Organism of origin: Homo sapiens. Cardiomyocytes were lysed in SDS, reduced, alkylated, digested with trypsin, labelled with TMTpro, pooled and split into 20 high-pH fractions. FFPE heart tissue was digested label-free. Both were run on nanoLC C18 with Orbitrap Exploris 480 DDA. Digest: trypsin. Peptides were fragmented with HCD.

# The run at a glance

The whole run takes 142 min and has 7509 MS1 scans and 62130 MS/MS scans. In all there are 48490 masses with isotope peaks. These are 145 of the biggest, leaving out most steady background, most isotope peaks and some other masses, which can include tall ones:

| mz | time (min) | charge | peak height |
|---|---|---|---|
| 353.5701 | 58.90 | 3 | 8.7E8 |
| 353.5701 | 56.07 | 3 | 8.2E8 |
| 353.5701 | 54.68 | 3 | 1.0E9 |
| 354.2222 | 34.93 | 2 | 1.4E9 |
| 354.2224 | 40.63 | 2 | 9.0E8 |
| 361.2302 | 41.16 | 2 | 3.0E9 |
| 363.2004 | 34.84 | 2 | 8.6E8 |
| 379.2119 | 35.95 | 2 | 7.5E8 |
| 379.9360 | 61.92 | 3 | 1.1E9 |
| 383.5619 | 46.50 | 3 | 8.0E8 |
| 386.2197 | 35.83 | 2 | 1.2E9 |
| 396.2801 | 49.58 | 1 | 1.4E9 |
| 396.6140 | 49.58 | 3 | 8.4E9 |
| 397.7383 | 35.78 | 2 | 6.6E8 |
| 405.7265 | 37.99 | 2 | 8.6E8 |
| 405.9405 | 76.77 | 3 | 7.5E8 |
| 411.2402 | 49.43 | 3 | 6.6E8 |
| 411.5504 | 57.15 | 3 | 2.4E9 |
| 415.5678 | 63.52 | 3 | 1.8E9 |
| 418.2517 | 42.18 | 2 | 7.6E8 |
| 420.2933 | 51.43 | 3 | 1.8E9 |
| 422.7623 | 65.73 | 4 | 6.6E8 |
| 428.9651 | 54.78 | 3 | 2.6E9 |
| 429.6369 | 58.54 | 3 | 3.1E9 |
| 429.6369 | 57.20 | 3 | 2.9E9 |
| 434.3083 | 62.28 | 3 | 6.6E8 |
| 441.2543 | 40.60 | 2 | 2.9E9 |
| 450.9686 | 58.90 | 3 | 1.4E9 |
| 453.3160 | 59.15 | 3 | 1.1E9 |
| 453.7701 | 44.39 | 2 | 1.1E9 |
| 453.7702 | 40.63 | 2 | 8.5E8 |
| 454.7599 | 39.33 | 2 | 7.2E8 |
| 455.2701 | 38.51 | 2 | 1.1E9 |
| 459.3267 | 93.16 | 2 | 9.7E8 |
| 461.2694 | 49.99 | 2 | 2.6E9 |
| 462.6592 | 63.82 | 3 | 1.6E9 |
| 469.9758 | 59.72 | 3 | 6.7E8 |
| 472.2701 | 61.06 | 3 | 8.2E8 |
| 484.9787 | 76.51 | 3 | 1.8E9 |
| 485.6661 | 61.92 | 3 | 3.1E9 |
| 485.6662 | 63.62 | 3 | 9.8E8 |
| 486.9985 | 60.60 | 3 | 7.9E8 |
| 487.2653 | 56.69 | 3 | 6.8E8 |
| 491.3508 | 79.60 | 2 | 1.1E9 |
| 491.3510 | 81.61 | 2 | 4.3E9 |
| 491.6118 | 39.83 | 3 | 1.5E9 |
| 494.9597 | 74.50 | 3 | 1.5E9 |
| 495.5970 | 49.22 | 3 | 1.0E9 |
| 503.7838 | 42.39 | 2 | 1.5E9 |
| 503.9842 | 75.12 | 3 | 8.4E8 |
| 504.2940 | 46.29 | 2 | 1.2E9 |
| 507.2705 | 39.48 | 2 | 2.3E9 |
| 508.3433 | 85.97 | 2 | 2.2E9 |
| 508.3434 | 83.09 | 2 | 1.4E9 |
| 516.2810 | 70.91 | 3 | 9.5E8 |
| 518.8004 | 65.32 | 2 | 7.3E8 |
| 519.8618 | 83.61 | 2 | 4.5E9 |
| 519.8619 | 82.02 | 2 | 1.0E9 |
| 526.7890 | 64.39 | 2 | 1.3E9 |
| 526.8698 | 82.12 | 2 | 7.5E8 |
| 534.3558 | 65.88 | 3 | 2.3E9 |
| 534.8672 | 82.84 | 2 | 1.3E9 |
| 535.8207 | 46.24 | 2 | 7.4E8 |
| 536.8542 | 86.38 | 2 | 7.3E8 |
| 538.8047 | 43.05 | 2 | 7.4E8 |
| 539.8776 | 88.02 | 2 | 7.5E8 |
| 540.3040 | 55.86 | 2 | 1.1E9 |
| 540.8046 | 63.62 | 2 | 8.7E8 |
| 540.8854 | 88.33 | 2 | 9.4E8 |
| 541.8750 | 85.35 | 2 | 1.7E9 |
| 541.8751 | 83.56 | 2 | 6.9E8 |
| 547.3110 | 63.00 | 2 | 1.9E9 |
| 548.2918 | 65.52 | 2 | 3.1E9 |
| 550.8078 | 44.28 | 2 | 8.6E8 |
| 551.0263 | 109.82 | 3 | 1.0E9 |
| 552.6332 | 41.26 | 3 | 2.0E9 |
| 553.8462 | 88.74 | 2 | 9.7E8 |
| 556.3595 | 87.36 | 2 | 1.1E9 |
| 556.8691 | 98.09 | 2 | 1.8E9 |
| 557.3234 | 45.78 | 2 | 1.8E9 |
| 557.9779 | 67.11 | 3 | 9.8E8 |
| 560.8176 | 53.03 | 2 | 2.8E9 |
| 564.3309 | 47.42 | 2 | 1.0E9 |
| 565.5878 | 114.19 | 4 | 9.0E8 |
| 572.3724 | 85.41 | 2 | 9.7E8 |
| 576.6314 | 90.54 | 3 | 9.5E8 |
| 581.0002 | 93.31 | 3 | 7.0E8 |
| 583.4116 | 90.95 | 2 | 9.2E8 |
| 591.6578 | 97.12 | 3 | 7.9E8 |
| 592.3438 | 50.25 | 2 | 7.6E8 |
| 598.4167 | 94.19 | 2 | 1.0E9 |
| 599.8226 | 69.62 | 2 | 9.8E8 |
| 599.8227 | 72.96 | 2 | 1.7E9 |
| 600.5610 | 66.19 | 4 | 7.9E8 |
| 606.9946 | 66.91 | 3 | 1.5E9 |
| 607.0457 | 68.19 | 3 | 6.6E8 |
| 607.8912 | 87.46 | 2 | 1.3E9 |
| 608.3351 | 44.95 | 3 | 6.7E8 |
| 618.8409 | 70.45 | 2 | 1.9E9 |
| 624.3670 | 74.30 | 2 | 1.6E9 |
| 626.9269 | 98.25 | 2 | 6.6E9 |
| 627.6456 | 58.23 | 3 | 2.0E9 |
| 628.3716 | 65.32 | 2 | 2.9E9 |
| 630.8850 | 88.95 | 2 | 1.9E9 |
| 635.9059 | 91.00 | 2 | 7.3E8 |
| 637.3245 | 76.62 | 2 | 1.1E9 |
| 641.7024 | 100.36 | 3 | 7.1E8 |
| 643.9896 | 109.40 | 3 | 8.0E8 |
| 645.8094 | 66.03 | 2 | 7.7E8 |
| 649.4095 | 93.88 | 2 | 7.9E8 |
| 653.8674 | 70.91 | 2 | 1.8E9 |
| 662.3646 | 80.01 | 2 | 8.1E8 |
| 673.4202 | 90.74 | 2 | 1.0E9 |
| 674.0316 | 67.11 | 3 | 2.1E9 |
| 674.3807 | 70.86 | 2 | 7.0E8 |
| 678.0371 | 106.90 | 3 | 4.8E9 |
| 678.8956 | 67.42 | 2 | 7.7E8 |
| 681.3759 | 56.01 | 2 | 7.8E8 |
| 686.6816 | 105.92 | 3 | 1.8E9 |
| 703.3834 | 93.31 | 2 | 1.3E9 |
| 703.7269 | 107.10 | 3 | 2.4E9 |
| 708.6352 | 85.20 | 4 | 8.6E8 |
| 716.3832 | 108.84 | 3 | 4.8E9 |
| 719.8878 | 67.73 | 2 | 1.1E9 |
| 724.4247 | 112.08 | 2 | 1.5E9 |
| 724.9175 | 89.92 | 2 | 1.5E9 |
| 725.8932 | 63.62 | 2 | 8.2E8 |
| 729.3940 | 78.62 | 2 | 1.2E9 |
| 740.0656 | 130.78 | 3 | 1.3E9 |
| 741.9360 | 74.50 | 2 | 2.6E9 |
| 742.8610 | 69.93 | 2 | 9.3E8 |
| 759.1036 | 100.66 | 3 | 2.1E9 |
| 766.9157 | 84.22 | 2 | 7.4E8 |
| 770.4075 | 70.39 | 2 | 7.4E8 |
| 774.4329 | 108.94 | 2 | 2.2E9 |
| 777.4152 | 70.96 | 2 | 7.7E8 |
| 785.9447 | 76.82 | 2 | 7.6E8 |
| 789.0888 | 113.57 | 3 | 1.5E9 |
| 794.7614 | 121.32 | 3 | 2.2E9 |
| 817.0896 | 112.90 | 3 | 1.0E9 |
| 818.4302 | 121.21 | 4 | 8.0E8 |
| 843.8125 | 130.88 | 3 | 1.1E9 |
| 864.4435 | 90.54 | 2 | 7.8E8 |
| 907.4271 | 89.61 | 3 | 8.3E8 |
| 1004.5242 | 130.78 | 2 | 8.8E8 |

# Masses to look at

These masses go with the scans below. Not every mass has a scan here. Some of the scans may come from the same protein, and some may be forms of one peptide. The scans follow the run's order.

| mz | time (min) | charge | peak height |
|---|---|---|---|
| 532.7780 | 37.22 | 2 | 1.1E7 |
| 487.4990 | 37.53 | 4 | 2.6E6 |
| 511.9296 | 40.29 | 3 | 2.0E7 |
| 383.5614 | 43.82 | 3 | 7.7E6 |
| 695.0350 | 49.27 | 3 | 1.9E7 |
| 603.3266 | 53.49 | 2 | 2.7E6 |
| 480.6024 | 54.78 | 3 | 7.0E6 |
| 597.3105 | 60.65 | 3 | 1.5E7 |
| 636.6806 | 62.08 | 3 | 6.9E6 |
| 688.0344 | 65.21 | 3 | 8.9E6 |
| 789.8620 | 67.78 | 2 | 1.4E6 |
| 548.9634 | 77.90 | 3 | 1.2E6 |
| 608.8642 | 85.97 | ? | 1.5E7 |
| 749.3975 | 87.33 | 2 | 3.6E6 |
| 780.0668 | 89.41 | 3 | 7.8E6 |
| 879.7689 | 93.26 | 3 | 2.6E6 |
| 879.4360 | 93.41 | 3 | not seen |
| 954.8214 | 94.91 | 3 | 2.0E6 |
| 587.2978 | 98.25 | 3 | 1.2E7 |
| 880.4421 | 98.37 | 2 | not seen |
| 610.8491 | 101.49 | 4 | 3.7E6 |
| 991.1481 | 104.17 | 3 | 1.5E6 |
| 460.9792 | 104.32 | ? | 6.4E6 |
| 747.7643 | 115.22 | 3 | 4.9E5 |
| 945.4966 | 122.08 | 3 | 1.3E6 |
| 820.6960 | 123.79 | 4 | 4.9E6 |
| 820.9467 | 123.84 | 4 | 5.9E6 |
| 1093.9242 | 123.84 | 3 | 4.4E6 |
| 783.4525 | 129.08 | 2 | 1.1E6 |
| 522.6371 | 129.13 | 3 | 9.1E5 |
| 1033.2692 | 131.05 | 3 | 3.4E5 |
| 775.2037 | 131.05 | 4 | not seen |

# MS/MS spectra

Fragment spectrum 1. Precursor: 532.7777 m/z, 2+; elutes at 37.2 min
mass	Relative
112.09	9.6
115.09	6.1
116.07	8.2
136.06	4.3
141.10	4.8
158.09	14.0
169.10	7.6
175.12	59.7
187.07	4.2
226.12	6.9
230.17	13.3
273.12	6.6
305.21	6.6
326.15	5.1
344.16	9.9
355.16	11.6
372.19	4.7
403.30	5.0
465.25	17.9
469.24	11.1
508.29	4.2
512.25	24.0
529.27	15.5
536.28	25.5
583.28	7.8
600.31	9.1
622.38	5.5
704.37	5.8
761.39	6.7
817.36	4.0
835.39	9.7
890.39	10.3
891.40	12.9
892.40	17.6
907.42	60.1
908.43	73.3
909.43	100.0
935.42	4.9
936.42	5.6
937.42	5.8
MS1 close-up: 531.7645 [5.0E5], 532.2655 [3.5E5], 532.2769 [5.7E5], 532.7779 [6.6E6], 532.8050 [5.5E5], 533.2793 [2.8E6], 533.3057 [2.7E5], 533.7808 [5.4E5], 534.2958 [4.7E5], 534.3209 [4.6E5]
Best candidate: [+304.2071]-C[+57.0215]APAGER (99%)
Source protein: MAP7 domain-containing protein 1 (MAP7D1, Q3KQU3)
Marked peaks:
y1: 175.12
y5: 529.27
y6: 600.31
b1: 465.25
b2: 536.28
b4: 704.37
b5: 761.39
y1-NH3: 158.09
y3-NH3: 344.16
y5-NH3: 512.25
y6-NH3: 583.28
a2: 508.29
int(PAG): 226.12
int(PAGE): 355.16
R-NH3 immonium: 112.09
cleaved tag: 305.21

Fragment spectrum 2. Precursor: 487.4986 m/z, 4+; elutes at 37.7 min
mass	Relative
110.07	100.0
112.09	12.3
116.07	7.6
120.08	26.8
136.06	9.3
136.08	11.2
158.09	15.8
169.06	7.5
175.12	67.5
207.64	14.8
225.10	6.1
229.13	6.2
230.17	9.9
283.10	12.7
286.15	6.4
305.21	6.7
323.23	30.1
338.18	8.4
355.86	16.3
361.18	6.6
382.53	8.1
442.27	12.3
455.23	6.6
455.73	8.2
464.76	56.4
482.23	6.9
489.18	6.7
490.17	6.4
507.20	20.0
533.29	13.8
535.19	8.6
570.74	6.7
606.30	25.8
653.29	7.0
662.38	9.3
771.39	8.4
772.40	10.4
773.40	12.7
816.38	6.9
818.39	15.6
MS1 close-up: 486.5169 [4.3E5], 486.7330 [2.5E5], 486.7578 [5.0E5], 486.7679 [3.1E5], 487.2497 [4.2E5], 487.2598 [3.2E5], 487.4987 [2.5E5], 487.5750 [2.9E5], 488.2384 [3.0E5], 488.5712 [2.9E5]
Best candidate: [+304.2071]-HFQQQEQERQER (60%); else another sequence or form (40%)
Source protein: MAP7 domain-containing protein 1 (MAP7D1, Q3KQU3), if the peptide is right
Marked peaks:
y1: 175.12
b1: 442.27
y1-NH3: 158.09
y2-H2O: 286.15
H immonium: 110.07
R-NH3 immonium: 112.09
F immonium: 120.08
cleaved tag: 305.21

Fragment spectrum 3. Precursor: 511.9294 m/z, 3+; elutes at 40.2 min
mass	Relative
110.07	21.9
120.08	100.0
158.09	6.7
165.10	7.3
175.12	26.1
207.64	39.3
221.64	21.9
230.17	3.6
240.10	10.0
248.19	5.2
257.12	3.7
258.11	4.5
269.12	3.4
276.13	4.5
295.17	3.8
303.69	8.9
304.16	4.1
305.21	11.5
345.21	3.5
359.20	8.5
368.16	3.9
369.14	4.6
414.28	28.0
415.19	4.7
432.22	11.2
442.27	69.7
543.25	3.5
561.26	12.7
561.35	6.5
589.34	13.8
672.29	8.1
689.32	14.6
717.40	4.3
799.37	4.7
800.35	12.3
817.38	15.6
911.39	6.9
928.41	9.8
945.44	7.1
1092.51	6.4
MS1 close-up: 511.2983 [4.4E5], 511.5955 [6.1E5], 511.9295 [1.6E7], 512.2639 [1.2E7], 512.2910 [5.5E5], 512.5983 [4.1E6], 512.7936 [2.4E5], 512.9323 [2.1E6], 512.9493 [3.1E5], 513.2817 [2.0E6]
Best candidate: [+304.2071]-HFQQQEQER (99%)
Source protein: MAP7 domain-containing protein 1 (MAP7D1, Q3KQU3)
Marked peaks:
y1: 175.12
y2: 304.16
y3: 432.22
y4: 561.26
y5: 689.32
y6: 817.38
y7: 945.44
y8: 1092.51
b1: 442.27
b1^2: 221.64
b2: 589.34
b2^2: 295.17
b3: 717.40
b3^2: 359.20
y1-NH3: 158.09
y3-NH3: 415.19
y4-H2O: 543.25
y5-NH3: 672.29
y6-H2O: 799.37
y6-NH3: 800.35
y7-NH3: 928.41
a1: 414.28
a2: 561.35
int(QE-H2O): 240.10
int(QQ): 257.12
int(QE): 258.11
int(FQ): 276.13
H immonium: 110.07
F immonium: 120.08
cleaved tag: 305.21

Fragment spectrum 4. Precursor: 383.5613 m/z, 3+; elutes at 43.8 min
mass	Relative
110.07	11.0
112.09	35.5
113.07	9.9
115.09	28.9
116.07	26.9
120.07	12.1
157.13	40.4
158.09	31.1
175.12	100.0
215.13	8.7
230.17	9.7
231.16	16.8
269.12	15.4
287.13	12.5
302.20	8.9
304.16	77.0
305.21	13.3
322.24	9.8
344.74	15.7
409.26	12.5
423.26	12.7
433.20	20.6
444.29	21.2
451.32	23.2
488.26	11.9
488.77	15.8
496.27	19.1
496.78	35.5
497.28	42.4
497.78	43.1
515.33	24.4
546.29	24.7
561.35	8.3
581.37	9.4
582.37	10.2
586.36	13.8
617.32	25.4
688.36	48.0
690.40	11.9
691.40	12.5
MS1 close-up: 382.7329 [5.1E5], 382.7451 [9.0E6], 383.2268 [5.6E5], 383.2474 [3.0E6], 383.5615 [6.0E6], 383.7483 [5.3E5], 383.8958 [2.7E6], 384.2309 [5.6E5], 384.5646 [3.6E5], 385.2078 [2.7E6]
Best candidate: [+304.2071]-RAALEER (65%); else [+304.2071]-RAAIEER (35%)
These differ only by I and L, which have the same mass.
Source protein: MAP7 domain-containing protein 1 (MAP7D1, Q3KQU3) (or a close relative)
Marked peaks under the best match:
y1: 175.12
y2: 304.16
y3: 433.20
y4: 546.29
y5: 617.32
y6: 688.36
b1^2: 231.16
b3^2: 302.20
b5^2: 423.26
y1-NH3: 158.09
y2-NH3: 287.13
b2-NH3: 515.33
b3-NH3: 586.36
R-NH3 immonium: 112.09
cleaved tag: 305.21

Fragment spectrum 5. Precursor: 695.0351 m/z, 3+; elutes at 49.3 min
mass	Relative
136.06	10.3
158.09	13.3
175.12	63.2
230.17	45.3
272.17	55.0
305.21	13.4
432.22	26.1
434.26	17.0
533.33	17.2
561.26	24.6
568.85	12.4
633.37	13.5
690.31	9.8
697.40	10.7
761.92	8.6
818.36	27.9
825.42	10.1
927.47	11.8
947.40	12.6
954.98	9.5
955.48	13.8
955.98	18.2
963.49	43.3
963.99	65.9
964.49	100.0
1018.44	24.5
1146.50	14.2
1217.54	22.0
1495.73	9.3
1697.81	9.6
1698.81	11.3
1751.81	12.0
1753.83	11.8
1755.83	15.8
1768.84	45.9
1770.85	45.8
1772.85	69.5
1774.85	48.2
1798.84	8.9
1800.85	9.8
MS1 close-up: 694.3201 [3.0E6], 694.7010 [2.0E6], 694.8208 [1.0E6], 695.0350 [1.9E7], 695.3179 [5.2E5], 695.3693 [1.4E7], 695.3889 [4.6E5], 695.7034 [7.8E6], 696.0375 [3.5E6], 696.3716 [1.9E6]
Best candidate: [+304.2071]-EK[+304.2071]AQAEQEEQER (99%)
Source protein: MAP7 domain-containing protein 1 (MAP7D1, Q3KQU3)
Marked peaks:
y1: 175.12
y3: 432.22
y4: 561.26
y5: 690.31
y6: 818.36
y7: 947.40
y8: 1018.44
y9: 1146.50
y10: 1217.54
y11^2: 825.42
b1: 434.26
b4^2: 533.33
b5^2: 568.85
b6^2: 633.37
b7^2: 697.40
b8^2: 761.92
y1-NH3: 158.09
cleaved tag: 305.21

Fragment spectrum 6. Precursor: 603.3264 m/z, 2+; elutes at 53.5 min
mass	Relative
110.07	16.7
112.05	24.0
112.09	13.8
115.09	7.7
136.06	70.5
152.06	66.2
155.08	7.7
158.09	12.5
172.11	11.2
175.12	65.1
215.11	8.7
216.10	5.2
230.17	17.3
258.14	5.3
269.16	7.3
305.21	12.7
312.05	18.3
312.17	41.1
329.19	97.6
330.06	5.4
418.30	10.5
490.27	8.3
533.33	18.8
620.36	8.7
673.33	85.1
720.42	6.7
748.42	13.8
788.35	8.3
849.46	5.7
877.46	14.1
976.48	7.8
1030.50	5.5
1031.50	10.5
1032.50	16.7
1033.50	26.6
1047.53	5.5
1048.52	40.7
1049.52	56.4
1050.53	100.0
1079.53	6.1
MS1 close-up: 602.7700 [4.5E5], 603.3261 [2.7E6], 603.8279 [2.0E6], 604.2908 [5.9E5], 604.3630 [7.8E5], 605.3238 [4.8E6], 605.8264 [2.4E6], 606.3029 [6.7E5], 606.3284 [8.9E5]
Best candidate: [+304.2071]-LDSQEPGR (99%)
Source protein: Uncharacterized protein CXorf38 (CXorf38, Q8TB03)
Marked peaks:
y1: 175.12
y3: 329.19
y6: 673.33
y7: 788.35
b1: 418.30
b2: 533.33
b3: 620.36
b4: 748.42
b5: 877.46
y1-NH3: 158.09
y2-NH3: 215.11
y3-NH3: 312.17
a4: 720.42
a5: 849.46
R-NH3 immonium: 112.09
cleaved tag: 305.21

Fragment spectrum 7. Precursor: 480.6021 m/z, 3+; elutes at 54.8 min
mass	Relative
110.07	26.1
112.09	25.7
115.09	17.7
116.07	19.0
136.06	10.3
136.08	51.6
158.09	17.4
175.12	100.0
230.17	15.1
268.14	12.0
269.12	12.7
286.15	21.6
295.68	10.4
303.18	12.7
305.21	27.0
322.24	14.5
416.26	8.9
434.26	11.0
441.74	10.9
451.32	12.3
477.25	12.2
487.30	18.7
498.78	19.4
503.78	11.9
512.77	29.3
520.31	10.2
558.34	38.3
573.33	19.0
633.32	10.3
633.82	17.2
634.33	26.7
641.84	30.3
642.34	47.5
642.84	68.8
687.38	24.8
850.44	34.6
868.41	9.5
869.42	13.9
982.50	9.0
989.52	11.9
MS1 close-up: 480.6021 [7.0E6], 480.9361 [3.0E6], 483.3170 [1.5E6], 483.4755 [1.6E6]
Best candidate: [+304.2071]-ERYEAAIQR (99%)
Source protein: MAP7 domain-containing protein 1 (MAP7D1, Q3KQU3)
Marked peaks:
y1: 175.12
y2: 303.18
y3: 416.26
y4: 487.30
y5: 558.34
y6: 687.38
y7: 850.44
y8^2: 503.78
b1: 434.26
b2^2: 295.68
b4^2: 441.74
b5^2: 477.25
b6^2: 512.77
y1-NH3: 158.09
y2-NH3: 286.15
y8-NH3: 989.52
b2-NH3: 573.33
R-NH3 immonium: 112.09
Y immonium: 136.08
cleaved tag: 305.21

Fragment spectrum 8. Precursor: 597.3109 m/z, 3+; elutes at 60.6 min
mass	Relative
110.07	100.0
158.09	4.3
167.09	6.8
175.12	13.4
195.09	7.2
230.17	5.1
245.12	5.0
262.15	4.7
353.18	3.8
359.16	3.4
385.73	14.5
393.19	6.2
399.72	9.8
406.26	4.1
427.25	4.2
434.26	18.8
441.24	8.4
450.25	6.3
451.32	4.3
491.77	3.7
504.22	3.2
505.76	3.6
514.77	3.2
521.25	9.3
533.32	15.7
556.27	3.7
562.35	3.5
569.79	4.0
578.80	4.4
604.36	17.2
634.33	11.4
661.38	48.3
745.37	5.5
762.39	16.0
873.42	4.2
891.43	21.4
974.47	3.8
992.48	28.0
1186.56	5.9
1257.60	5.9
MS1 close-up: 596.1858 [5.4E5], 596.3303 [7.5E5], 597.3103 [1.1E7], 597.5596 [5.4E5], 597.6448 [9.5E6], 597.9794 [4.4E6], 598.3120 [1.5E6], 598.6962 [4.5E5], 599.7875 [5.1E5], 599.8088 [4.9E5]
Best candidate: [+304.2071]-EVAGHTEQLQMSR (99%)
Source protein: Keratin, type I cytoskeletal 19 (KRT19, P08727) (or a close relative)
Marked peaks:
y1: 175.12
y2: 262.15
y3: 393.19
y4: 521.25
y5: 634.33
y6: 762.39
y7: 891.43
y8: 992.48
y10: 1186.56
y11: 1257.60
b1: 434.26
b2: 533.32
b3: 604.36
b4: 661.38
b5^2: 399.72
b6^2: 450.25
b7^2: 514.77
b8^2: 578.80
y1-NH3: 158.09
y2-NH3: 245.12
y4-NH3: 504.22
y6-NH3: 745.37
y7-H2O: 873.42
y8-H2O: 974.47
y9-H2O^2: 556.27
b6-H2O^2: 441.24
b7-H2O^2: 505.76
b8-H2O^2: 569.79
a1: 406.26
int(GH-CO): 167.09
int(GH): 195.09
int(TEQ): 359.16
H immonium: 110.07

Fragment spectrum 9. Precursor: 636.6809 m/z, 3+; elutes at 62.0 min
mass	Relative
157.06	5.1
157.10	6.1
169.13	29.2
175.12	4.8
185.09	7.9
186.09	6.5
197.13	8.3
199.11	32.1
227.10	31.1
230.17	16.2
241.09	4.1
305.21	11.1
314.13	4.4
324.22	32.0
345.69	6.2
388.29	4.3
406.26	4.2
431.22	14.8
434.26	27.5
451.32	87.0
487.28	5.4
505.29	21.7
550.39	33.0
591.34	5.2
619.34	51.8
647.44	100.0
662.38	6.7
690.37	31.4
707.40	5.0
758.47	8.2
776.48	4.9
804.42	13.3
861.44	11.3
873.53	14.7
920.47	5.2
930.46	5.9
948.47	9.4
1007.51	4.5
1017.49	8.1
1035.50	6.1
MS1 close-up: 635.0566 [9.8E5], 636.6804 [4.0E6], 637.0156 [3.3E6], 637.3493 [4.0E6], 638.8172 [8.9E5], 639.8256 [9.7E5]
Best candidate: [+304.2071]-EANANGSSPEPVK[+304.2071] (99%)
Source protein: MAP7 domain-containing protein 1 (MAP7D1, Q3KQU3)
Marked peaks:
y1: 451.32
y2: 550.39
y3: 647.44
y3^2: 324.22
y4: 776.48
y5: 873.53
b1: 434.26
b2: 505.29
b3: 619.34
b4: 690.37
b5: 804.42
b6: 861.44
b7: 948.47
b8: 1035.50
y4-H2O: 758.47
b2-H2O: 487.28
b7-H2O: 930.46
b8-H2O: 1017.49
a1: 406.26
a3: 591.34
a4: 662.38
a7: 920.47
a8: 1007.51
int(SP-CO): 157.10
int(PV-CO): 169.13
int(SP): 185.09
int(AN): 186.09
int(PV): 197.13
int(PE-CO): 199.11
int(PE): 227.10
int(SPE): 314.13
cleaved tag: 305.21

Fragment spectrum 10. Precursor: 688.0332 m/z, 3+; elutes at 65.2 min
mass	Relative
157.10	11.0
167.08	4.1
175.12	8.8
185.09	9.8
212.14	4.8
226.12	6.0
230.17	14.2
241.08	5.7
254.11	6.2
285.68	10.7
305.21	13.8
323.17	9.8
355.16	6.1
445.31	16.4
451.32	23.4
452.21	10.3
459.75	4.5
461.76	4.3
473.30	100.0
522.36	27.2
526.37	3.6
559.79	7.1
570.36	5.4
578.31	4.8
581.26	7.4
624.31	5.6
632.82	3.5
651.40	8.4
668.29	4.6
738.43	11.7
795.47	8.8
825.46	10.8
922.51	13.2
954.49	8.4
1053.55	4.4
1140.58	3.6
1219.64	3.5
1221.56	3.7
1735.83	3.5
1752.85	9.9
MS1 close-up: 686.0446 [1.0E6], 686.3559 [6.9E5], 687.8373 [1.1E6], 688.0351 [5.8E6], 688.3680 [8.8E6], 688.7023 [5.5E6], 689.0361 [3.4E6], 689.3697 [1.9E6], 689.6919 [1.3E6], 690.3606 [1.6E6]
Best candidate: [+304.2071]-PAPPQEESPSSEAK[+304.2071] (99%)
Source protein: MAP7 domain-containing protein 1 (MAP7D1, Q3KQU3)
Marked peaks:
y1: 451.32
y2: 522.36
y3: 651.40
y4: 738.43
y5: 825.46
y6: 922.51
y6^2: 461.76
b2: 473.30
b3: 570.36
b5: 795.47
b7: 1053.55
b8: 1140.58
a2: 445.31
int(SP-CO): 157.10
int(SP-H2O): 167.08
int(SP): 185.09
int(PQ): 226.12
int(PPQ): 323.17
int(PQE): 355.16
int(PPQE): 452.21
int(PPQEE): 581.26
int(PPQEES): 668.29
cleaved tag: 305.21

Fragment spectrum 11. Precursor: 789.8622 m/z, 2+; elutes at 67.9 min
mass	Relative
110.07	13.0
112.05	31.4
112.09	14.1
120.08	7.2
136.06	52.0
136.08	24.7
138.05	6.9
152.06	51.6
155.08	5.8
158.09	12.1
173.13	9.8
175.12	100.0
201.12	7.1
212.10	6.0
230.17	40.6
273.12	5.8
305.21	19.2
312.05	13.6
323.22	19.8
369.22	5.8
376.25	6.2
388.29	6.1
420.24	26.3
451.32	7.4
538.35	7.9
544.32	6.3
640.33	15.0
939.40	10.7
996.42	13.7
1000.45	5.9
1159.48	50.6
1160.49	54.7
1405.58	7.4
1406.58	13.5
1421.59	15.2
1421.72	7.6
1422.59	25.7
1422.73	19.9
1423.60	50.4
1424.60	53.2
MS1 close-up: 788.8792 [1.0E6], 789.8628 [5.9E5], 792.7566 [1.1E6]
Best candidate: [+304.2071]-DYGPGSYGGMDR (90%)
Source protein: DBIRD complex subunit ZNF326 (ZNF326, Q5BKZ1)
Marked peaks:
y1: 175.12
y9: 939.40
y10: 996.42
y11: 1159.48
b1: 420.24
b3: 640.33
y1-NH3: 158.09
y2-NH3: 273.12
int(GPG): 212.10
R-NH3 immonium: 112.09
Y immonium: 136.08
cleaved tag: 305.21
y11 M+1: 1160.49

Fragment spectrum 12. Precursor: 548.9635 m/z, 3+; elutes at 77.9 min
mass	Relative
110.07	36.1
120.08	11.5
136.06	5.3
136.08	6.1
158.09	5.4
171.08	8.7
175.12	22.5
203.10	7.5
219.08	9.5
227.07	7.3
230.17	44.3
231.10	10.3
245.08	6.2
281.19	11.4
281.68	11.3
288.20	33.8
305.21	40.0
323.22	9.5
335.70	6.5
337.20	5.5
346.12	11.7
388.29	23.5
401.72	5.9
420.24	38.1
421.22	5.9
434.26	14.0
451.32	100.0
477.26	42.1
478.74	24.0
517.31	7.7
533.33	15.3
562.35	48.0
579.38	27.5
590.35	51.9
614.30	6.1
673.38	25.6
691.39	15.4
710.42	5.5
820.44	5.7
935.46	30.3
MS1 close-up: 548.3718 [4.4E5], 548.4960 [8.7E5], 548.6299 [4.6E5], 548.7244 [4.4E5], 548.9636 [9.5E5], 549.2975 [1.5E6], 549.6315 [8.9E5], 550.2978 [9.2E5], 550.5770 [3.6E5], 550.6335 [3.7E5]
Best candidate: [+304.2071]-N[+0.9840]GLTEDMQK[+304.2071] (99%)
Source protein: Uncharacterized protein CXorf38 (CXorf38, Q8TB03)
Marked peaks:
y1: 451.32
y2: 579.38
y3: 710.42
b1: 420.24
b2: 477.26
b3: 590.35
b4: 691.39
b5: 820.44
b6: 935.46
y2-NH3^2: 281.68
b4-H2O: 673.38
a3: 562.35
int(TE-CO): 203.10
int(ED-H2O): 227.07
int(TE): 231.10
int(ED): 245.08
int(TED): 346.12
cleaved tag: 305.21

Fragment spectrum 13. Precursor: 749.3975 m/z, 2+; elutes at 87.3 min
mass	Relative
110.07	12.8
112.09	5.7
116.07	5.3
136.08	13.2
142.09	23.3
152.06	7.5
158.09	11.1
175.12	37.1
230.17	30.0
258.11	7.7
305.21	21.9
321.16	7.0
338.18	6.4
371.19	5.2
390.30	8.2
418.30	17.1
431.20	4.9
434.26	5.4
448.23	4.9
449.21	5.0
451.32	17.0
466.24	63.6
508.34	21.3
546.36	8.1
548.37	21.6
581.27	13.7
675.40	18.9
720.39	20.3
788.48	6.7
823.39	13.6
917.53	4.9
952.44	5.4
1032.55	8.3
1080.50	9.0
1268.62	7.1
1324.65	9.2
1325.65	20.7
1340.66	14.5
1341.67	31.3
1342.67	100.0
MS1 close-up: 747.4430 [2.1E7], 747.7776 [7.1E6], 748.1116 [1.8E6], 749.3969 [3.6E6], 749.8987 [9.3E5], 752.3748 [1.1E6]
Best candidate: [+304.2071]-LQELEDQYR (99%)
Source protein: Kinesin-like protein KIF1A (KIF1A, Q12756)
Marked peaks:
y1: 175.12
y2: 338.18
y3: 466.24
y4: 581.27
y6: 823.39
y7: 952.44
y8: 1080.50
b1: 418.30
b2: 546.36
b3: 675.40
b4: 788.48
b5: 917.53
b6: 1032.55
y1-NH3: 158.09
y2-NH3: 321.16
y3-H2O: 448.23
y3-NH3: 449.21
a1: 390.30
int(QEL): 371.19
R-NH3 immonium: 112.09
Y immonium: 136.08
cleaved tag: 305.21

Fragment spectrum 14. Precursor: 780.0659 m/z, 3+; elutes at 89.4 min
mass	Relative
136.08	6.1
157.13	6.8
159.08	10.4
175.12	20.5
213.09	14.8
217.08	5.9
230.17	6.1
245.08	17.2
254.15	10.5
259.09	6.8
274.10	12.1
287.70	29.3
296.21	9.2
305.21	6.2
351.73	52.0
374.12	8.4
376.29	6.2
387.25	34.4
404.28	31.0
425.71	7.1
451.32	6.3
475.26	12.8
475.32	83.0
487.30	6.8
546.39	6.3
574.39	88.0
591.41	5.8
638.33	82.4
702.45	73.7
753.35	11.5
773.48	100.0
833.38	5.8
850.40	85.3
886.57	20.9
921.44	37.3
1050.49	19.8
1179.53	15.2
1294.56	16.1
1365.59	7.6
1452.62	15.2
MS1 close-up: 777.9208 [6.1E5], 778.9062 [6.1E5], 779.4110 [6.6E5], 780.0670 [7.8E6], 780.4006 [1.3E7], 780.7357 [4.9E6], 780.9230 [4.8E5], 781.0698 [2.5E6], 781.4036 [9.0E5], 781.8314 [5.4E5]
Best candidate: [+304.2071]-VAVQAISADEEAPDYGSGVR (99%)
Source protein: Kinesin-like protein KIF1A (KIF1A, Q12756)
Marked peaks:
y1: 175.12
y5: 475.26
y6: 638.33
y7: 753.35
y8: 850.40
y8^2: 425.71
y9: 921.44
y10: 1050.49
y11: 1179.53
y12: 1294.56
y13: 1365.59
y14: 1452.62
b1: 404.28
b2: 475.32
b3: 574.39
b4: 702.45
b5: 773.48
b6: 886.57
y8-NH3: 833.38
a1: 376.29
a3: 546.39
int(SA): 159.08
int(PD): 213.09
int(DE-CO): 217.08
int(DE): 245.08
int(EE): 259.09
int(SAD): 274.10
int(DEE): 374.12
Y immonium: 136.08
cleaved tag: 305.21

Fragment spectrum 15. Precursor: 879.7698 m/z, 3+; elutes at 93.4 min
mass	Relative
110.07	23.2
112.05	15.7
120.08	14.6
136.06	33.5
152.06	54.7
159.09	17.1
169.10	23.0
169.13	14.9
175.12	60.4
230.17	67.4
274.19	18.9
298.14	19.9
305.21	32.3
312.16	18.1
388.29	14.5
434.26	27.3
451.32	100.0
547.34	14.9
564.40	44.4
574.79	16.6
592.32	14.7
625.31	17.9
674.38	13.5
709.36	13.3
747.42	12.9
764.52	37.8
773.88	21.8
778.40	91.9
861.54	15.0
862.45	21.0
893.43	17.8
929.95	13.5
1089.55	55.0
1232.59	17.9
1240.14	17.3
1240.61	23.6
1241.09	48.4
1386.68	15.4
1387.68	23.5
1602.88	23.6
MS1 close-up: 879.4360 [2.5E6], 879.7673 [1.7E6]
Best candidate: [+304.2071]-ERTPC[+57.0215]AETPAEPVDWAFAQR with an M+2 precursor (90%)
Source protein: Kinesin-like protein KIF1A (KIF1A, Q12756)
Marked peaks:
y1: 175.12
y5: 592.32
y6: 778.40
y7: 893.43
y9: 1089.55
y12: 1386.68
b1: 434.26
b7^2: 574.79
b8^2: 625.31
b10^2: 709.36
b11^2: 773.88
b3-NH3: 674.38
b8-NH3: 1232.59
int(PAE): 298.14
int(PVD): 312.16
F immonium: 120.08
W immonium: 159.09
cleaved tag: 305.21
y12 M+1: 1387.68

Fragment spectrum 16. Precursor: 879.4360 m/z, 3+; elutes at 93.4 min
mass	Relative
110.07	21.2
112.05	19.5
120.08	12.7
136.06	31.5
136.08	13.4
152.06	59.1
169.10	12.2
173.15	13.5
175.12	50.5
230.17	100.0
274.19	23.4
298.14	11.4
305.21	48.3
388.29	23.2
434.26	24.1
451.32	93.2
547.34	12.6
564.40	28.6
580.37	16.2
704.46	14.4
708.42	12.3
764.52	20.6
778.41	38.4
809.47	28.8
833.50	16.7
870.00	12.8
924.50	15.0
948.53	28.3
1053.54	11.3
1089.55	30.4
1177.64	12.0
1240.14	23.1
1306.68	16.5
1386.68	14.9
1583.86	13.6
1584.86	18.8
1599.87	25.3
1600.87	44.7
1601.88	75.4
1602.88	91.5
Best candidate: [+304.2071]-ERTPC[+57.0215]AETPAEPVDWAFAQR with an M+1 precursor (80%); else another sequence or form (20%)
Source protein: Kinesin-like protein KIF1A (KIF1A, Q12756), if the peptide is right
Marked peaks:
y1: 175.12
y6: 778.41
y9: 1089.55
y12: 1386.68
b1: 434.26
F immonium: 120.08
cleaved tag: 305.21

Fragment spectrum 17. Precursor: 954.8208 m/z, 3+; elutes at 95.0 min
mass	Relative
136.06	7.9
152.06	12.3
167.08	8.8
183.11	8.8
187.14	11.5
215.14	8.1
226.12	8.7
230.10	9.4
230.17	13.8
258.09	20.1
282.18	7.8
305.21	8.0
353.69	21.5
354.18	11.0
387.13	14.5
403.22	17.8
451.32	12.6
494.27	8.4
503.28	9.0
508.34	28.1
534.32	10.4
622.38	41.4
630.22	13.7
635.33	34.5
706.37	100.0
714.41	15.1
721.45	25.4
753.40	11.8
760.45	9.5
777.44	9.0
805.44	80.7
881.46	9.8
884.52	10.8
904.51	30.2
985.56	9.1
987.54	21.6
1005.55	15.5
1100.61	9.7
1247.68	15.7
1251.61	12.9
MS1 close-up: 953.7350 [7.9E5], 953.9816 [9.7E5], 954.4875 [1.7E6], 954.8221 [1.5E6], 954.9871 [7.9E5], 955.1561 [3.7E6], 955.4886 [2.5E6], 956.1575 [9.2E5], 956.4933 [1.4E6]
Best candidate: [+304.2071]-GGSEAVVTLEPC[+57.0215]EGADTYVNGK[+304.2071] with an M+1 precursor (99%)
Source protein: Kinesin-like protein KIF1A (KIF1A, Q12756)
Marked peaks:
y1: 451.32
y2: 508.34
y3: 622.38
y4: 721.45
y5: 884.52
y6: 985.56
b4: 635.33
b5: 706.37
b6: 805.44
b7: 904.51
b8: 1005.55
b10: 1247.68
b8-H2O: 987.54
a6: 777.44
int(TL-CO): 187.14
int(TL): 215.14
int(PC[+57.0215]-CO): 230.10
int(PC[+57.0215]): 258.09
int(EPC[+57.0215]): 387.13
int(PC[+57.0215]EGAD): 630.22
cleaved tag: 305.21

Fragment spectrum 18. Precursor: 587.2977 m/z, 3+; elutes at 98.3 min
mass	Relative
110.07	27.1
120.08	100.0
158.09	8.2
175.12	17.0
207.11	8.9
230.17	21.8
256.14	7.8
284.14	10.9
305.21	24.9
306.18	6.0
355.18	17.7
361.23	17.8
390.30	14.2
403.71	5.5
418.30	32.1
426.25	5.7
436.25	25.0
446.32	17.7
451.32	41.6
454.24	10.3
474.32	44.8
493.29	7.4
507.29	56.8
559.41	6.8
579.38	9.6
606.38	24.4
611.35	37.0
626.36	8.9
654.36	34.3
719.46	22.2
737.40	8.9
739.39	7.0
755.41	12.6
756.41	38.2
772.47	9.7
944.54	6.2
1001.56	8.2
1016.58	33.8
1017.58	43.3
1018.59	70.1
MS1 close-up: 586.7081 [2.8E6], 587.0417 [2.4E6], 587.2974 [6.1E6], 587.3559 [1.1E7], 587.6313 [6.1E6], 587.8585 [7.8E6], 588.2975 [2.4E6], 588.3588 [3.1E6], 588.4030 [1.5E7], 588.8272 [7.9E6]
Best candidate: [+304.2071]-MAFTC[+57.0215]SFC[+57.0215]K[+304.2071] (99%)
Source protein: DBIRD complex subunit ZNF326 (ZNF326, Q5BKZ1)
Marked peaks:
y1: 451.32
y2: 611.35
y2^2: 306.18
b1: 436.25
b2: 507.29
b3: 654.36
b4: 755.41
b4-H2O: 737.40
a3: 626.36
F immonium: 120.08
cleaved tag: 305.21

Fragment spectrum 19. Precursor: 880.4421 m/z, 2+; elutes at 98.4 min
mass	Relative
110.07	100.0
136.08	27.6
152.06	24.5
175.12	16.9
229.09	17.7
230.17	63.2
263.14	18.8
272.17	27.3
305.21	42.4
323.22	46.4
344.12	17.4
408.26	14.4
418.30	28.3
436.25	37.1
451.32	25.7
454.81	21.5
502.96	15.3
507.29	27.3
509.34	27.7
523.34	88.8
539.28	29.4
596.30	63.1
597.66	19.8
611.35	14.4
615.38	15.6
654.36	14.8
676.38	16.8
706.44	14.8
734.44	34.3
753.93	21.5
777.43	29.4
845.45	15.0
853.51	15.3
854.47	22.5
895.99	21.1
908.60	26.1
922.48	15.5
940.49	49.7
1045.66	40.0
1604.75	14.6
Same neutral mass as scan 18, in a different charge state and at about the same time. The peaks in common include scan 18's b1, b2, b3, y1 and y2.
Best candidate: [+304.2071]-MAFTC[+57.0215]SFC[+57.0215]K[+304.2071] (90%)
Source protein: DBIRD complex subunit ZNF326 (ZNF326, Q5BKZ1)
Marked peaks:
y1: 451.32
y2: 611.35
y4: 845.45
b1: 436.25
b2: 507.29
b3: 654.36
a1: 408.26
cleaved tag: 305.21

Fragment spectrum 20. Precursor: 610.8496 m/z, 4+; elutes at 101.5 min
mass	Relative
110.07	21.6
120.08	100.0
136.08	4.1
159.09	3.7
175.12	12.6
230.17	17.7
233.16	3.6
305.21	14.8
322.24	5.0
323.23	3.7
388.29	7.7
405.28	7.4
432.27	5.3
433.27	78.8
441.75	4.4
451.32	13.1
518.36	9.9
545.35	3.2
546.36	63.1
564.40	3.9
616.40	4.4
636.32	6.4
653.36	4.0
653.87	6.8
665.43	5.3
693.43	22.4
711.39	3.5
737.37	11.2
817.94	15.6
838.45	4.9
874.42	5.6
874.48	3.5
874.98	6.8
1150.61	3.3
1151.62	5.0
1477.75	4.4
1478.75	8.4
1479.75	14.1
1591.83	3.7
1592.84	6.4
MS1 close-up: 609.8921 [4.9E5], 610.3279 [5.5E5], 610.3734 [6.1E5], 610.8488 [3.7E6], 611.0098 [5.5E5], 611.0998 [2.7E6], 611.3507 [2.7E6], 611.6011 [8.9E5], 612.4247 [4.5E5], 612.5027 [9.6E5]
Best candidate: [+304.2071]-QIFLGGVDK[+304.2071]HTQFWR (99%)
Source protein: ADP/ATP translocase 3 (SLC25A6, P12236)
Marked peaks:
y1: 175.12
y4: 636.32
y5: 737.37
y7^2: 653.87
y8^2: 711.39
y11^2: 817.94
y12^2: 874.48
b1: 433.27
b2: 546.36
b3: 693.43
a1: 405.28
a2: 518.36
a3: 665.43
H immonium: 110.07
F immonium: 120.08
W immonium: 159.09
cleaved tag: 305.21
y12^2 M+1: 874.98

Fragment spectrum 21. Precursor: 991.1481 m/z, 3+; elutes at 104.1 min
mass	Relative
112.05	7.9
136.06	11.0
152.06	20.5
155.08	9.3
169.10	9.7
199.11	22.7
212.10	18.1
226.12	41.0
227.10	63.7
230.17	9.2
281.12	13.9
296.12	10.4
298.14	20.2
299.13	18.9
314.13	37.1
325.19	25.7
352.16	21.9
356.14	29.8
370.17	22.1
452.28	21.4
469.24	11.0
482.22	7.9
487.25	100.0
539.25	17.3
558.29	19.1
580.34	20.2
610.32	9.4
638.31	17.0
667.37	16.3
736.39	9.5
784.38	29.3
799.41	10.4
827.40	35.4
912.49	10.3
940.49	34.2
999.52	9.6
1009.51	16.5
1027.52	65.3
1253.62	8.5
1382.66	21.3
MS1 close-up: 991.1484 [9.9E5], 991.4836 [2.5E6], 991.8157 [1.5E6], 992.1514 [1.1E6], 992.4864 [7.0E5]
Best candidate: [+304.2071]-FQSC[+57.0215]LSPEEPAPESPQVPEAPGGSAV (90%)
Source protein: Isoform 2 of TSC22 domain family protein 3 (TSC22D3, Q99576-3) (or a close relative)
Marked peaks:
y6: 487.25
y7: 558.29
y9: 784.38
b1: 452.28
b2: 580.34
b3: 667.37
b4: 827.40
b5: 940.49
b6: 1027.52
b8: 1253.62
b9: 1382.66
y6-H2O: 469.24
b6-H2O: 1009.51
a4: 799.41
a5: 912.49
a6: 999.52
int(PG): 155.08
int(PA): 169.10
int(PE-CO): 199.11
int(PGG): 212.10
int(PQ): 226.12
int(PE): 227.10
int(SPE-H2O): 296.12
int(EPA): 298.14
int(PGGS): 299.13
int(SPE): 314.13
int(PQV): 325.19
int(PEE): 356.14
int(PGGSA): 370.17
int(PAPES): 482.22
int(PESPQ): 539.25
int(PESPQV): 638.31

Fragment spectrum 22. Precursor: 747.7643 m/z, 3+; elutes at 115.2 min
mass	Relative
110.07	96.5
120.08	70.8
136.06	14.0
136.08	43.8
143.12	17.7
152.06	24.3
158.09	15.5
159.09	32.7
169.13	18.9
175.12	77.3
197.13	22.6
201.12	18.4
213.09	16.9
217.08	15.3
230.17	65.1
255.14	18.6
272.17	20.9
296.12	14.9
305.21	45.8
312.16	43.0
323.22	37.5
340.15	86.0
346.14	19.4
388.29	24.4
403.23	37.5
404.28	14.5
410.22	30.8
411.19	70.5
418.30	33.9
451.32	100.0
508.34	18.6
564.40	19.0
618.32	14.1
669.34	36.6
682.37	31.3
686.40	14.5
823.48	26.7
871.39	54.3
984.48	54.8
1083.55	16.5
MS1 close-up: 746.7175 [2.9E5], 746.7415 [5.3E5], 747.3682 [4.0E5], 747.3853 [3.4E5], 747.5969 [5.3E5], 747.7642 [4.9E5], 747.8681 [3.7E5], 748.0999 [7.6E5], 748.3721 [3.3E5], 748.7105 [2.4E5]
Best candidate: no reliable match

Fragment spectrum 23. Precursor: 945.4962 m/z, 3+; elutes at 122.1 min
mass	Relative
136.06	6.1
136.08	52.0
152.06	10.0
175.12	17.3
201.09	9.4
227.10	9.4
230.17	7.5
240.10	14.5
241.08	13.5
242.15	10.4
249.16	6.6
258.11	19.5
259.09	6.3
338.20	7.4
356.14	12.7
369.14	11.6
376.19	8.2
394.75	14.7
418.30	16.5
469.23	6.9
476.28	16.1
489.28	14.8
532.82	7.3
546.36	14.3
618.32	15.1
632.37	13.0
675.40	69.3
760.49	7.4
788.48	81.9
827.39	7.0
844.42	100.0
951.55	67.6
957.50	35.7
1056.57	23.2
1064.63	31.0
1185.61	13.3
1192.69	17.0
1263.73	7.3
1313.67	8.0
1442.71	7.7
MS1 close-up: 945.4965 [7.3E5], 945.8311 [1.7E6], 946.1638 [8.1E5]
Best candidate: [+304.2071]-LQEIYLQAEEQEVLPEELSNR (99%)
Source protein: Uncharacterized protein CXorf38 (CXorf38, Q8TB03)
Marked peaks:
y1: 175.12
y3: 376.19
y4: 489.28
y5: 618.32
y7: 844.42
y8: 957.50
y9: 1056.57
y10: 1185.61
y11: 1313.67
y12: 1442.71
b1: 418.30
b2: 546.36
b3: 675.40
b4: 788.48
b5: 951.55
b6: 1064.63
b7: 1192.69
b8: 1263.73
y7-NH3: 827.39
a4: 760.49
int(AE): 201.09
int(PE): 227.10
int(QE-H2O): 240.10
int(EE-H2O): 241.08
int(LQ): 242.15
int(QE): 258.11
int(EE): 259.09
int(PEE): 356.14
int(LPEE): 469.23
Y immonium: 136.08

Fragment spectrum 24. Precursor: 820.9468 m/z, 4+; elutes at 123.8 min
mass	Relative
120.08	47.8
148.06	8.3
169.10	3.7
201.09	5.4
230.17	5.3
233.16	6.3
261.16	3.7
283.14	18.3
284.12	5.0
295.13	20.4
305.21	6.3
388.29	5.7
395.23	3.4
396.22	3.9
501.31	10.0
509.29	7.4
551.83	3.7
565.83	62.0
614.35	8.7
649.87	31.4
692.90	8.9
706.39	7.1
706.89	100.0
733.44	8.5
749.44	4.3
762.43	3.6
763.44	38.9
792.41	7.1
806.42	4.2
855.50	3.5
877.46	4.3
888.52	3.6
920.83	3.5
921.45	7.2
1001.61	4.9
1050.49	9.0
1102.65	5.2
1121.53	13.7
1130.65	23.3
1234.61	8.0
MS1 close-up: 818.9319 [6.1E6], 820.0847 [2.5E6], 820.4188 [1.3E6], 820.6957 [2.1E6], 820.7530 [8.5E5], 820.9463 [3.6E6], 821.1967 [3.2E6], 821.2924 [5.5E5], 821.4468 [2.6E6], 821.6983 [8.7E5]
Best candidate: [+304.2071]-RAAGEVLEPANLLAEEK[+304.2071]DEDLLFE with an M+1 precursor (90%)
Source protein: V-type proton ATPase subunit D (ATP6V1D, Q9Y5K8)
Marked peaks:
y1: 148.06
y2: 295.13
b5^2: 395.23
b6: 888.52
b7: 1001.61
b7^2: 501.31
b8: 1130.65
b8^2: 565.83
b9^2: 614.35
b10^2: 649.87
b11^2: 706.89
b12^2: 763.44
b14^2: 855.50
a8: 1102.65
int(PA): 169.10
int(AE): 201.09
int(LF-CO): 233.16
int(LF): 261.16
int(PAN): 283.14
int(PANL): 396.22
int(AEEK[+304.2071]): 762.43
int(K[+304.2071]DED): 792.41
int(EEK[+304.2071]D): 806.42
F immonium: 120.08
cleaved tag: 305.21

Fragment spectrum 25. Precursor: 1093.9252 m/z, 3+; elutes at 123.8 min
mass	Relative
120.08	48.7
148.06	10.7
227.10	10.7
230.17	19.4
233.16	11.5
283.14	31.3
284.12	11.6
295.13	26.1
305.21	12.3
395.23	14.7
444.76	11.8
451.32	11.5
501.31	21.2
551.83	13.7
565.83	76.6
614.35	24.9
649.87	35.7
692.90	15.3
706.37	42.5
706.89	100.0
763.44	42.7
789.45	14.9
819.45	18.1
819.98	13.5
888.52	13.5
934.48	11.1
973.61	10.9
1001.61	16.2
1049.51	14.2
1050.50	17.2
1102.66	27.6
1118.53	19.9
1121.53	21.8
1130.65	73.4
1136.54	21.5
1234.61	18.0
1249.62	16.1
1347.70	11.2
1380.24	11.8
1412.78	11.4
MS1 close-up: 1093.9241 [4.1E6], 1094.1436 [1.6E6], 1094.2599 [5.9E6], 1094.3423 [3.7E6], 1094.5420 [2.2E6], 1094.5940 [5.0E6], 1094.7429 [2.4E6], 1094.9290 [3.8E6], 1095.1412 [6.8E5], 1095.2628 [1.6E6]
Best candidate: [+304.2071]-RAAGEVLEPANLLAEEK[+304.2071]DEDLLFE (99%)
Source protein: V-type proton ATPase subunit D (ATP6V1D, Q9Y5K8)
Marked peaks:
y1: 148.06
y2: 295.13
b5: 789.45
b5^2: 395.23
b6: 888.52
b6^2: 444.76
b7: 1001.61
b7^2: 501.31
b8: 1130.65
b8^2: 565.83
b9^2: 614.35
b10^2: 649.87
b11: 1412.78
b11^2: 706.89
b12^2: 763.44
b13^2: 819.98
b20^2: 1380.24
a7: 973.61
a8: 1102.66
int(EP): 227.10
int(PAN): 283.14
F immonium: 120.08
cleaved tag: 305.21

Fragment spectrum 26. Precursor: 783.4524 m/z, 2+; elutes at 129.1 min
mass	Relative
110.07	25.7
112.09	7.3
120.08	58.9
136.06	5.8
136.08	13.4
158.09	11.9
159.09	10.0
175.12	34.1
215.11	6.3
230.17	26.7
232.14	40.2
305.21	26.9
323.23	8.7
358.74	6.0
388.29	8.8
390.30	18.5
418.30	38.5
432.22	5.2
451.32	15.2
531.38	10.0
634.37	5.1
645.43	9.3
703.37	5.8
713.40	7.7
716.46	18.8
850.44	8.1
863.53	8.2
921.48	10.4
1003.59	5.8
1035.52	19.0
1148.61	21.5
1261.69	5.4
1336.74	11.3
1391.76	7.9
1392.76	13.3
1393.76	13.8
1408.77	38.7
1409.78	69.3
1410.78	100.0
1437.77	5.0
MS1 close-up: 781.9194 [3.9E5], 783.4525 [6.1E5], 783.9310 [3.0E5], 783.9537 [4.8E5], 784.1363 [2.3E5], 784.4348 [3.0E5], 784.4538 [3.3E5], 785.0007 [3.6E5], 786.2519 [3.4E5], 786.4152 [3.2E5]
Best candidate: [+304.2071]-LINAFASLAEGR (99%)
Source protein: LisH domain-containing protein ARMC9 (ARMC9, Q7Z3E5)
Marked peaks:
y1: 175.12
y2: 232.14
y4: 432.22
y7: 703.37
y8: 850.44
y9: 921.48
y10: 1035.52
y11: 1148.61
b1: 418.30
b2: 531.38
b3: 645.43
b4: 716.46
b5: 863.53
y1-NH3: 158.09
y2-NH3: 215.11
b7-H2O: 1003.59
a1: 390.30
R-NH3 immonium: 112.09
F immonium: 120.08
cleaved tag: 305.21

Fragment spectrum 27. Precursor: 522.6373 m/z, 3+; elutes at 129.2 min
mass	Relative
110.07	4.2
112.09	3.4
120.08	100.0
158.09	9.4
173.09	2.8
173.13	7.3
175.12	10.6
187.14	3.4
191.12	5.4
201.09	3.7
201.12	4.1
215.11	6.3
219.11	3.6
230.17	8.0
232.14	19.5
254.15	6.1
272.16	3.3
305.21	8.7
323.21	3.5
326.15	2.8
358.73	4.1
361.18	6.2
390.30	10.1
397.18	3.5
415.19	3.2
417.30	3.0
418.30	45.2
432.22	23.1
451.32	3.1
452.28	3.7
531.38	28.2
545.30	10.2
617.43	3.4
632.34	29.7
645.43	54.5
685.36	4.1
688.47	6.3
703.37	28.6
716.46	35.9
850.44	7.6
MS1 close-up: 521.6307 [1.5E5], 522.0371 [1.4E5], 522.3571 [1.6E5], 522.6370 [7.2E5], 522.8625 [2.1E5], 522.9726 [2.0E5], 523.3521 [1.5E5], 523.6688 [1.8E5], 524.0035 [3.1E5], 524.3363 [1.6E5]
The same neutral mass as scan 26, in a different charge state and at about the same time. Shared peaks include that scan's b2, b3, b4, y1, y2, y4, y7 and y8.
Best candidate: [+304.2071]-LINAFASLAEGR (99%)
Source protein: LisH domain-containing protein ARMC9 (ARMC9, Q7Z3E5)
Marked peaks:
y1: 175.12
y2: 232.14
y3: 361.18
y4: 432.22
y5: 545.30
y6: 632.34
y7: 703.37
y8: 850.44
b1: 418.30
b2: 531.38
b3: 645.43
b4: 716.46
y1-NH3: 158.09
y2-NH3: 215.11
y4-NH3: 415.19
y7-H2O: 685.36
a1: 390.30
a3: 617.43
a4: 688.47
int(AE-CO): 173.09
int(SL-CO): 173.13
int(AF-CO): 191.12
int(AE): 201.09
int(SL): 201.12
int(AF): 219.11
int(ASL-H2O): 254.15
int(ASL): 272.16
R-NH3 immonium: 112.09
F immonium: 120.08
cleaved tag: 305.21

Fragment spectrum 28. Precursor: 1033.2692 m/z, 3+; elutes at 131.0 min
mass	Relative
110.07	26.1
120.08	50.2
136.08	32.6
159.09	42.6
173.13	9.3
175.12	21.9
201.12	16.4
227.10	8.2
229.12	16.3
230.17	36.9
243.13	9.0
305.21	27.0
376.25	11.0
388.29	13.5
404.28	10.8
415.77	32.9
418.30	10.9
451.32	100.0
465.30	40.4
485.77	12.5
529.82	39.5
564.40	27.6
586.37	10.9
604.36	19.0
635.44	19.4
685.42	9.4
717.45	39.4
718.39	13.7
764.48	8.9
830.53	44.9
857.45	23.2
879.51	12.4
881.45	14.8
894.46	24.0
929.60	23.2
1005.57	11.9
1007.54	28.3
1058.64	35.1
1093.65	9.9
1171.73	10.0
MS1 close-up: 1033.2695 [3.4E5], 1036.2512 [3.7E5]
Best candidate: [+304.2071]-AVELLVELASLQTSFVTLDEAIK[+304.2071] (99%)
Source protein: V-type proton ATPase subunit D (ATP6V1D, Q9Y5K8)
Marked peaks:
y1: 451.32
y2: 564.40
y3: 635.44
y4: 764.48
y5: 879.51
y7: 1093.65
b1: 376.25
b3: 604.36
b4: 717.45
b5: 830.53
b6: 929.60
b7: 1058.64
b8: 1171.73
int(SL-CO): 173.13
int(SL): 201.12
int(VE): 229.12
int(EL): 243.13
F immonium: 120.08
cleaved tag: 305.21

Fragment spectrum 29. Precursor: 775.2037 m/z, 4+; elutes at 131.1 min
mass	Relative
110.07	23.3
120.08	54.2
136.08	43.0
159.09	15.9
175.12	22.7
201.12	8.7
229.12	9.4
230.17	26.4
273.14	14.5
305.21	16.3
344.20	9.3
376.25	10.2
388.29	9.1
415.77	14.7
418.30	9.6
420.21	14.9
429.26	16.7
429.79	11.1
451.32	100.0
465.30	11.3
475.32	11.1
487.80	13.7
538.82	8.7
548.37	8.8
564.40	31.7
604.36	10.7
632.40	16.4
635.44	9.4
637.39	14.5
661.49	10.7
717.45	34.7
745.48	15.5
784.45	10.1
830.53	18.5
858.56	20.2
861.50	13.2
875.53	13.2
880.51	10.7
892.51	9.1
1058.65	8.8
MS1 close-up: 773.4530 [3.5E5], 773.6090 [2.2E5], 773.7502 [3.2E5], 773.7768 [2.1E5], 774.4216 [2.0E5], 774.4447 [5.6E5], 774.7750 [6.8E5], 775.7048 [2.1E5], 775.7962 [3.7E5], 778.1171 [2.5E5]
The same neutral mass as scan 28, at another charge and at about the same time. Shared peaks include that scan's b1, b3, b4, b5, b7, y1, y2 and y3.
Best candidate: [+304.2071]-AVELLVELASLQTSFVTLDEAIK[+304.2071] (90%)
Source protein: V-type proton ATPase subunit D (ATP6V1D, Q9Y5K8)
Marked peaks:
y1: 451.32
y2: 564.40
y3: 635.44
b1: 376.25
b2: 475.32
b3: 604.36
b4: 717.45
b5: 830.53
b7: 1058.65
y5-H2O: 861.50
int(SL): 201.12
int(VE): 229.12
F immonium: 120.08
cleaved tag: 305.21

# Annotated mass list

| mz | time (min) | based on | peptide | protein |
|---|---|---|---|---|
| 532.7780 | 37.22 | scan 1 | [+304.2071]-C[+57.0215]APAGER | MAP7D1 |
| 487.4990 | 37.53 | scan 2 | [+304.2071]-HFQQQEQERQER (uncertain) | MAP7D1, if the peptide is right |
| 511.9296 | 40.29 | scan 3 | [+304.2071]-HFQQQEQER | MAP7D1 |
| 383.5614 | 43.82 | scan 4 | [+304.2071]-RAALEER (I or L uncertain) | MAP7D1 (or a close relative) |
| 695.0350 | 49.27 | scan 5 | [+304.2071]-EK[+304.2071]AQAEQEEQER | MAP7D1 |
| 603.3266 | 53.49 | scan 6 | [+304.2071]-LDSQEPGR | CXorf38 |
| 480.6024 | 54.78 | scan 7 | [+304.2071]-ERYEAAIQR | MAP7D1 |
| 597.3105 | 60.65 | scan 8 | [+304.2071]-EVAGHTEQLQMSR | KRT19 (or a close relative) |
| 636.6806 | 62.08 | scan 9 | [+304.2071]-EANANGSSPEPVK[+304.2071] | MAP7D1 |
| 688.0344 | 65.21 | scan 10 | [+304.2071]-PAPPQEESPSSEAK[+304.2071] | MAP7D1 |
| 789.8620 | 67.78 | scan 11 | [+304.2071]-DYGPGSYGGMDR | ZNF326 |
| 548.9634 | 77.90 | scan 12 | [+304.2071]-N[+0.9840]GLTEDMQK[+304.2071] | CXorf38 |
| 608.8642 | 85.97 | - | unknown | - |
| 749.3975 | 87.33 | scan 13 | [+304.2071]-LQELEDQYR | KIF1A |
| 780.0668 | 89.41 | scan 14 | [+304.2071]-VAVQAISADEEAPDYGSGVR | KIF1A |
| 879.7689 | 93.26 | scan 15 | [+304.2071]-ERTPC[+57.0215]AETPAEPVDWAFAQR with an M+2 precursor | KIF1A |
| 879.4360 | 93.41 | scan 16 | [+304.2071]-ERTPC[+57.0215]AETPAEPVDWAFAQR with an M+1 precursor (uncertain) | KIF1A, if the peptide is right |
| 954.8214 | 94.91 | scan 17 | [+304.2071]-GGSEAVVTLEPC[+57.0215]EGADTYVNGK[+304.2071] with an M+1 precursor | KIF1A |
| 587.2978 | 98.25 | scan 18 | [+304.2071]-MAFTC[+57.0215]SFC[+57.0215]K[+304.2071] | ZNF326 |
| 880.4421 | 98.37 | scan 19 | [+304.2071]-MAFTC[+57.0215]SFC[+57.0215]K[+304.2071] | ZNF326 |
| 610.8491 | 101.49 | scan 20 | [+304.2071]-QIFLGGVDK[+304.2071]HTQFWR | SLC25A6 |
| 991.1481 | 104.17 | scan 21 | [+304.2071]-FQSC[+57.0215]LSPEEPAPESPQVPEAPGGSAV | TSC22D3 (or a close relative) |
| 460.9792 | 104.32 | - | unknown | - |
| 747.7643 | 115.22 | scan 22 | unknown | - |
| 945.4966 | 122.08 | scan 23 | [+304.2071]-LQEIYLQAEEQEVLPEELSNR | CXorf38 |
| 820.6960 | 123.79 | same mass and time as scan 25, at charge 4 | [+304.2071]-RAAGEVLEPANLLAEEK[+304.2071]DEDLLFE | ATP6V1D |
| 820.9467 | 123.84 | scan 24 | [+304.2071]-RAAGEVLEPANLLAEEK[+304.2071]DEDLLFE with an M+1 precursor | ATP6V1D |
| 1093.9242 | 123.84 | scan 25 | [+304.2071]-RAAGEVLEPANLLAEEK[+304.2071]DEDLLFE | ATP6V1D |
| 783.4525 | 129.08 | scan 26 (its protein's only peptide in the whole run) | [+304.2071]-LINAFASLAEGR | ARMC9 (rests on one peptide) |
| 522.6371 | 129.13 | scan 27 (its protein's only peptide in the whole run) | [+304.2071]-LINAFASLAEGR | ARMC9 (rests on one peptide) |
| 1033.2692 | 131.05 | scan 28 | [+304.2071]-AVELLVELASLQTSFVTLDEAIK[+304.2071] | ATP6V1D |
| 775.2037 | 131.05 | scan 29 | [+304.2071]-AVELLVELASLQTSFVTLDEAIK[+304.2071] | ATP6V1D |

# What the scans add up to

- Scans 1, 3, 4, 5, 7, 9 and 10: 7 peptides of MAP7 domain-containing protein 1 (MAP7D1, Q3KQU3). These scans cover residues 79-92, 193-199, 209-217, 382-388, 660-671, 697-705 and 735-747 of its 841 residues. 1 of the peptides could also come from a close relative. Scan 2 may belong here too.
- Scans 6, 12 and 23: 3 peptides of Uncharacterized protein CXorf38 (CXorf38, Q8TB03). These scans cover residues 251-271, 287-295 and 305-312 of its 319 residues.
- Scans 11, 18 and 19: 2 peptides of DBIRD complex subunit ZNF326 (ZNF326, Q5BKZ1). These scans cover residues 25-36 and 310-318 of its 582 residues.
- Scans 13, 14, 15 and 17: 4 peptides of Kinesin-like protein KIF1A (KIF1A, Q12756). These scans cover residues 549-570, 605-624, 642-650 and 885-904 of its 1690 residues. Scan 16 may belong here too.
- Scans 24, 25, 28 and 29: 2 peptides of V-type proton ATPase subunit D (ATP6V1D, Q9Y5K8). These scans cover residues 141-163 and 224-247 of its 247 residues.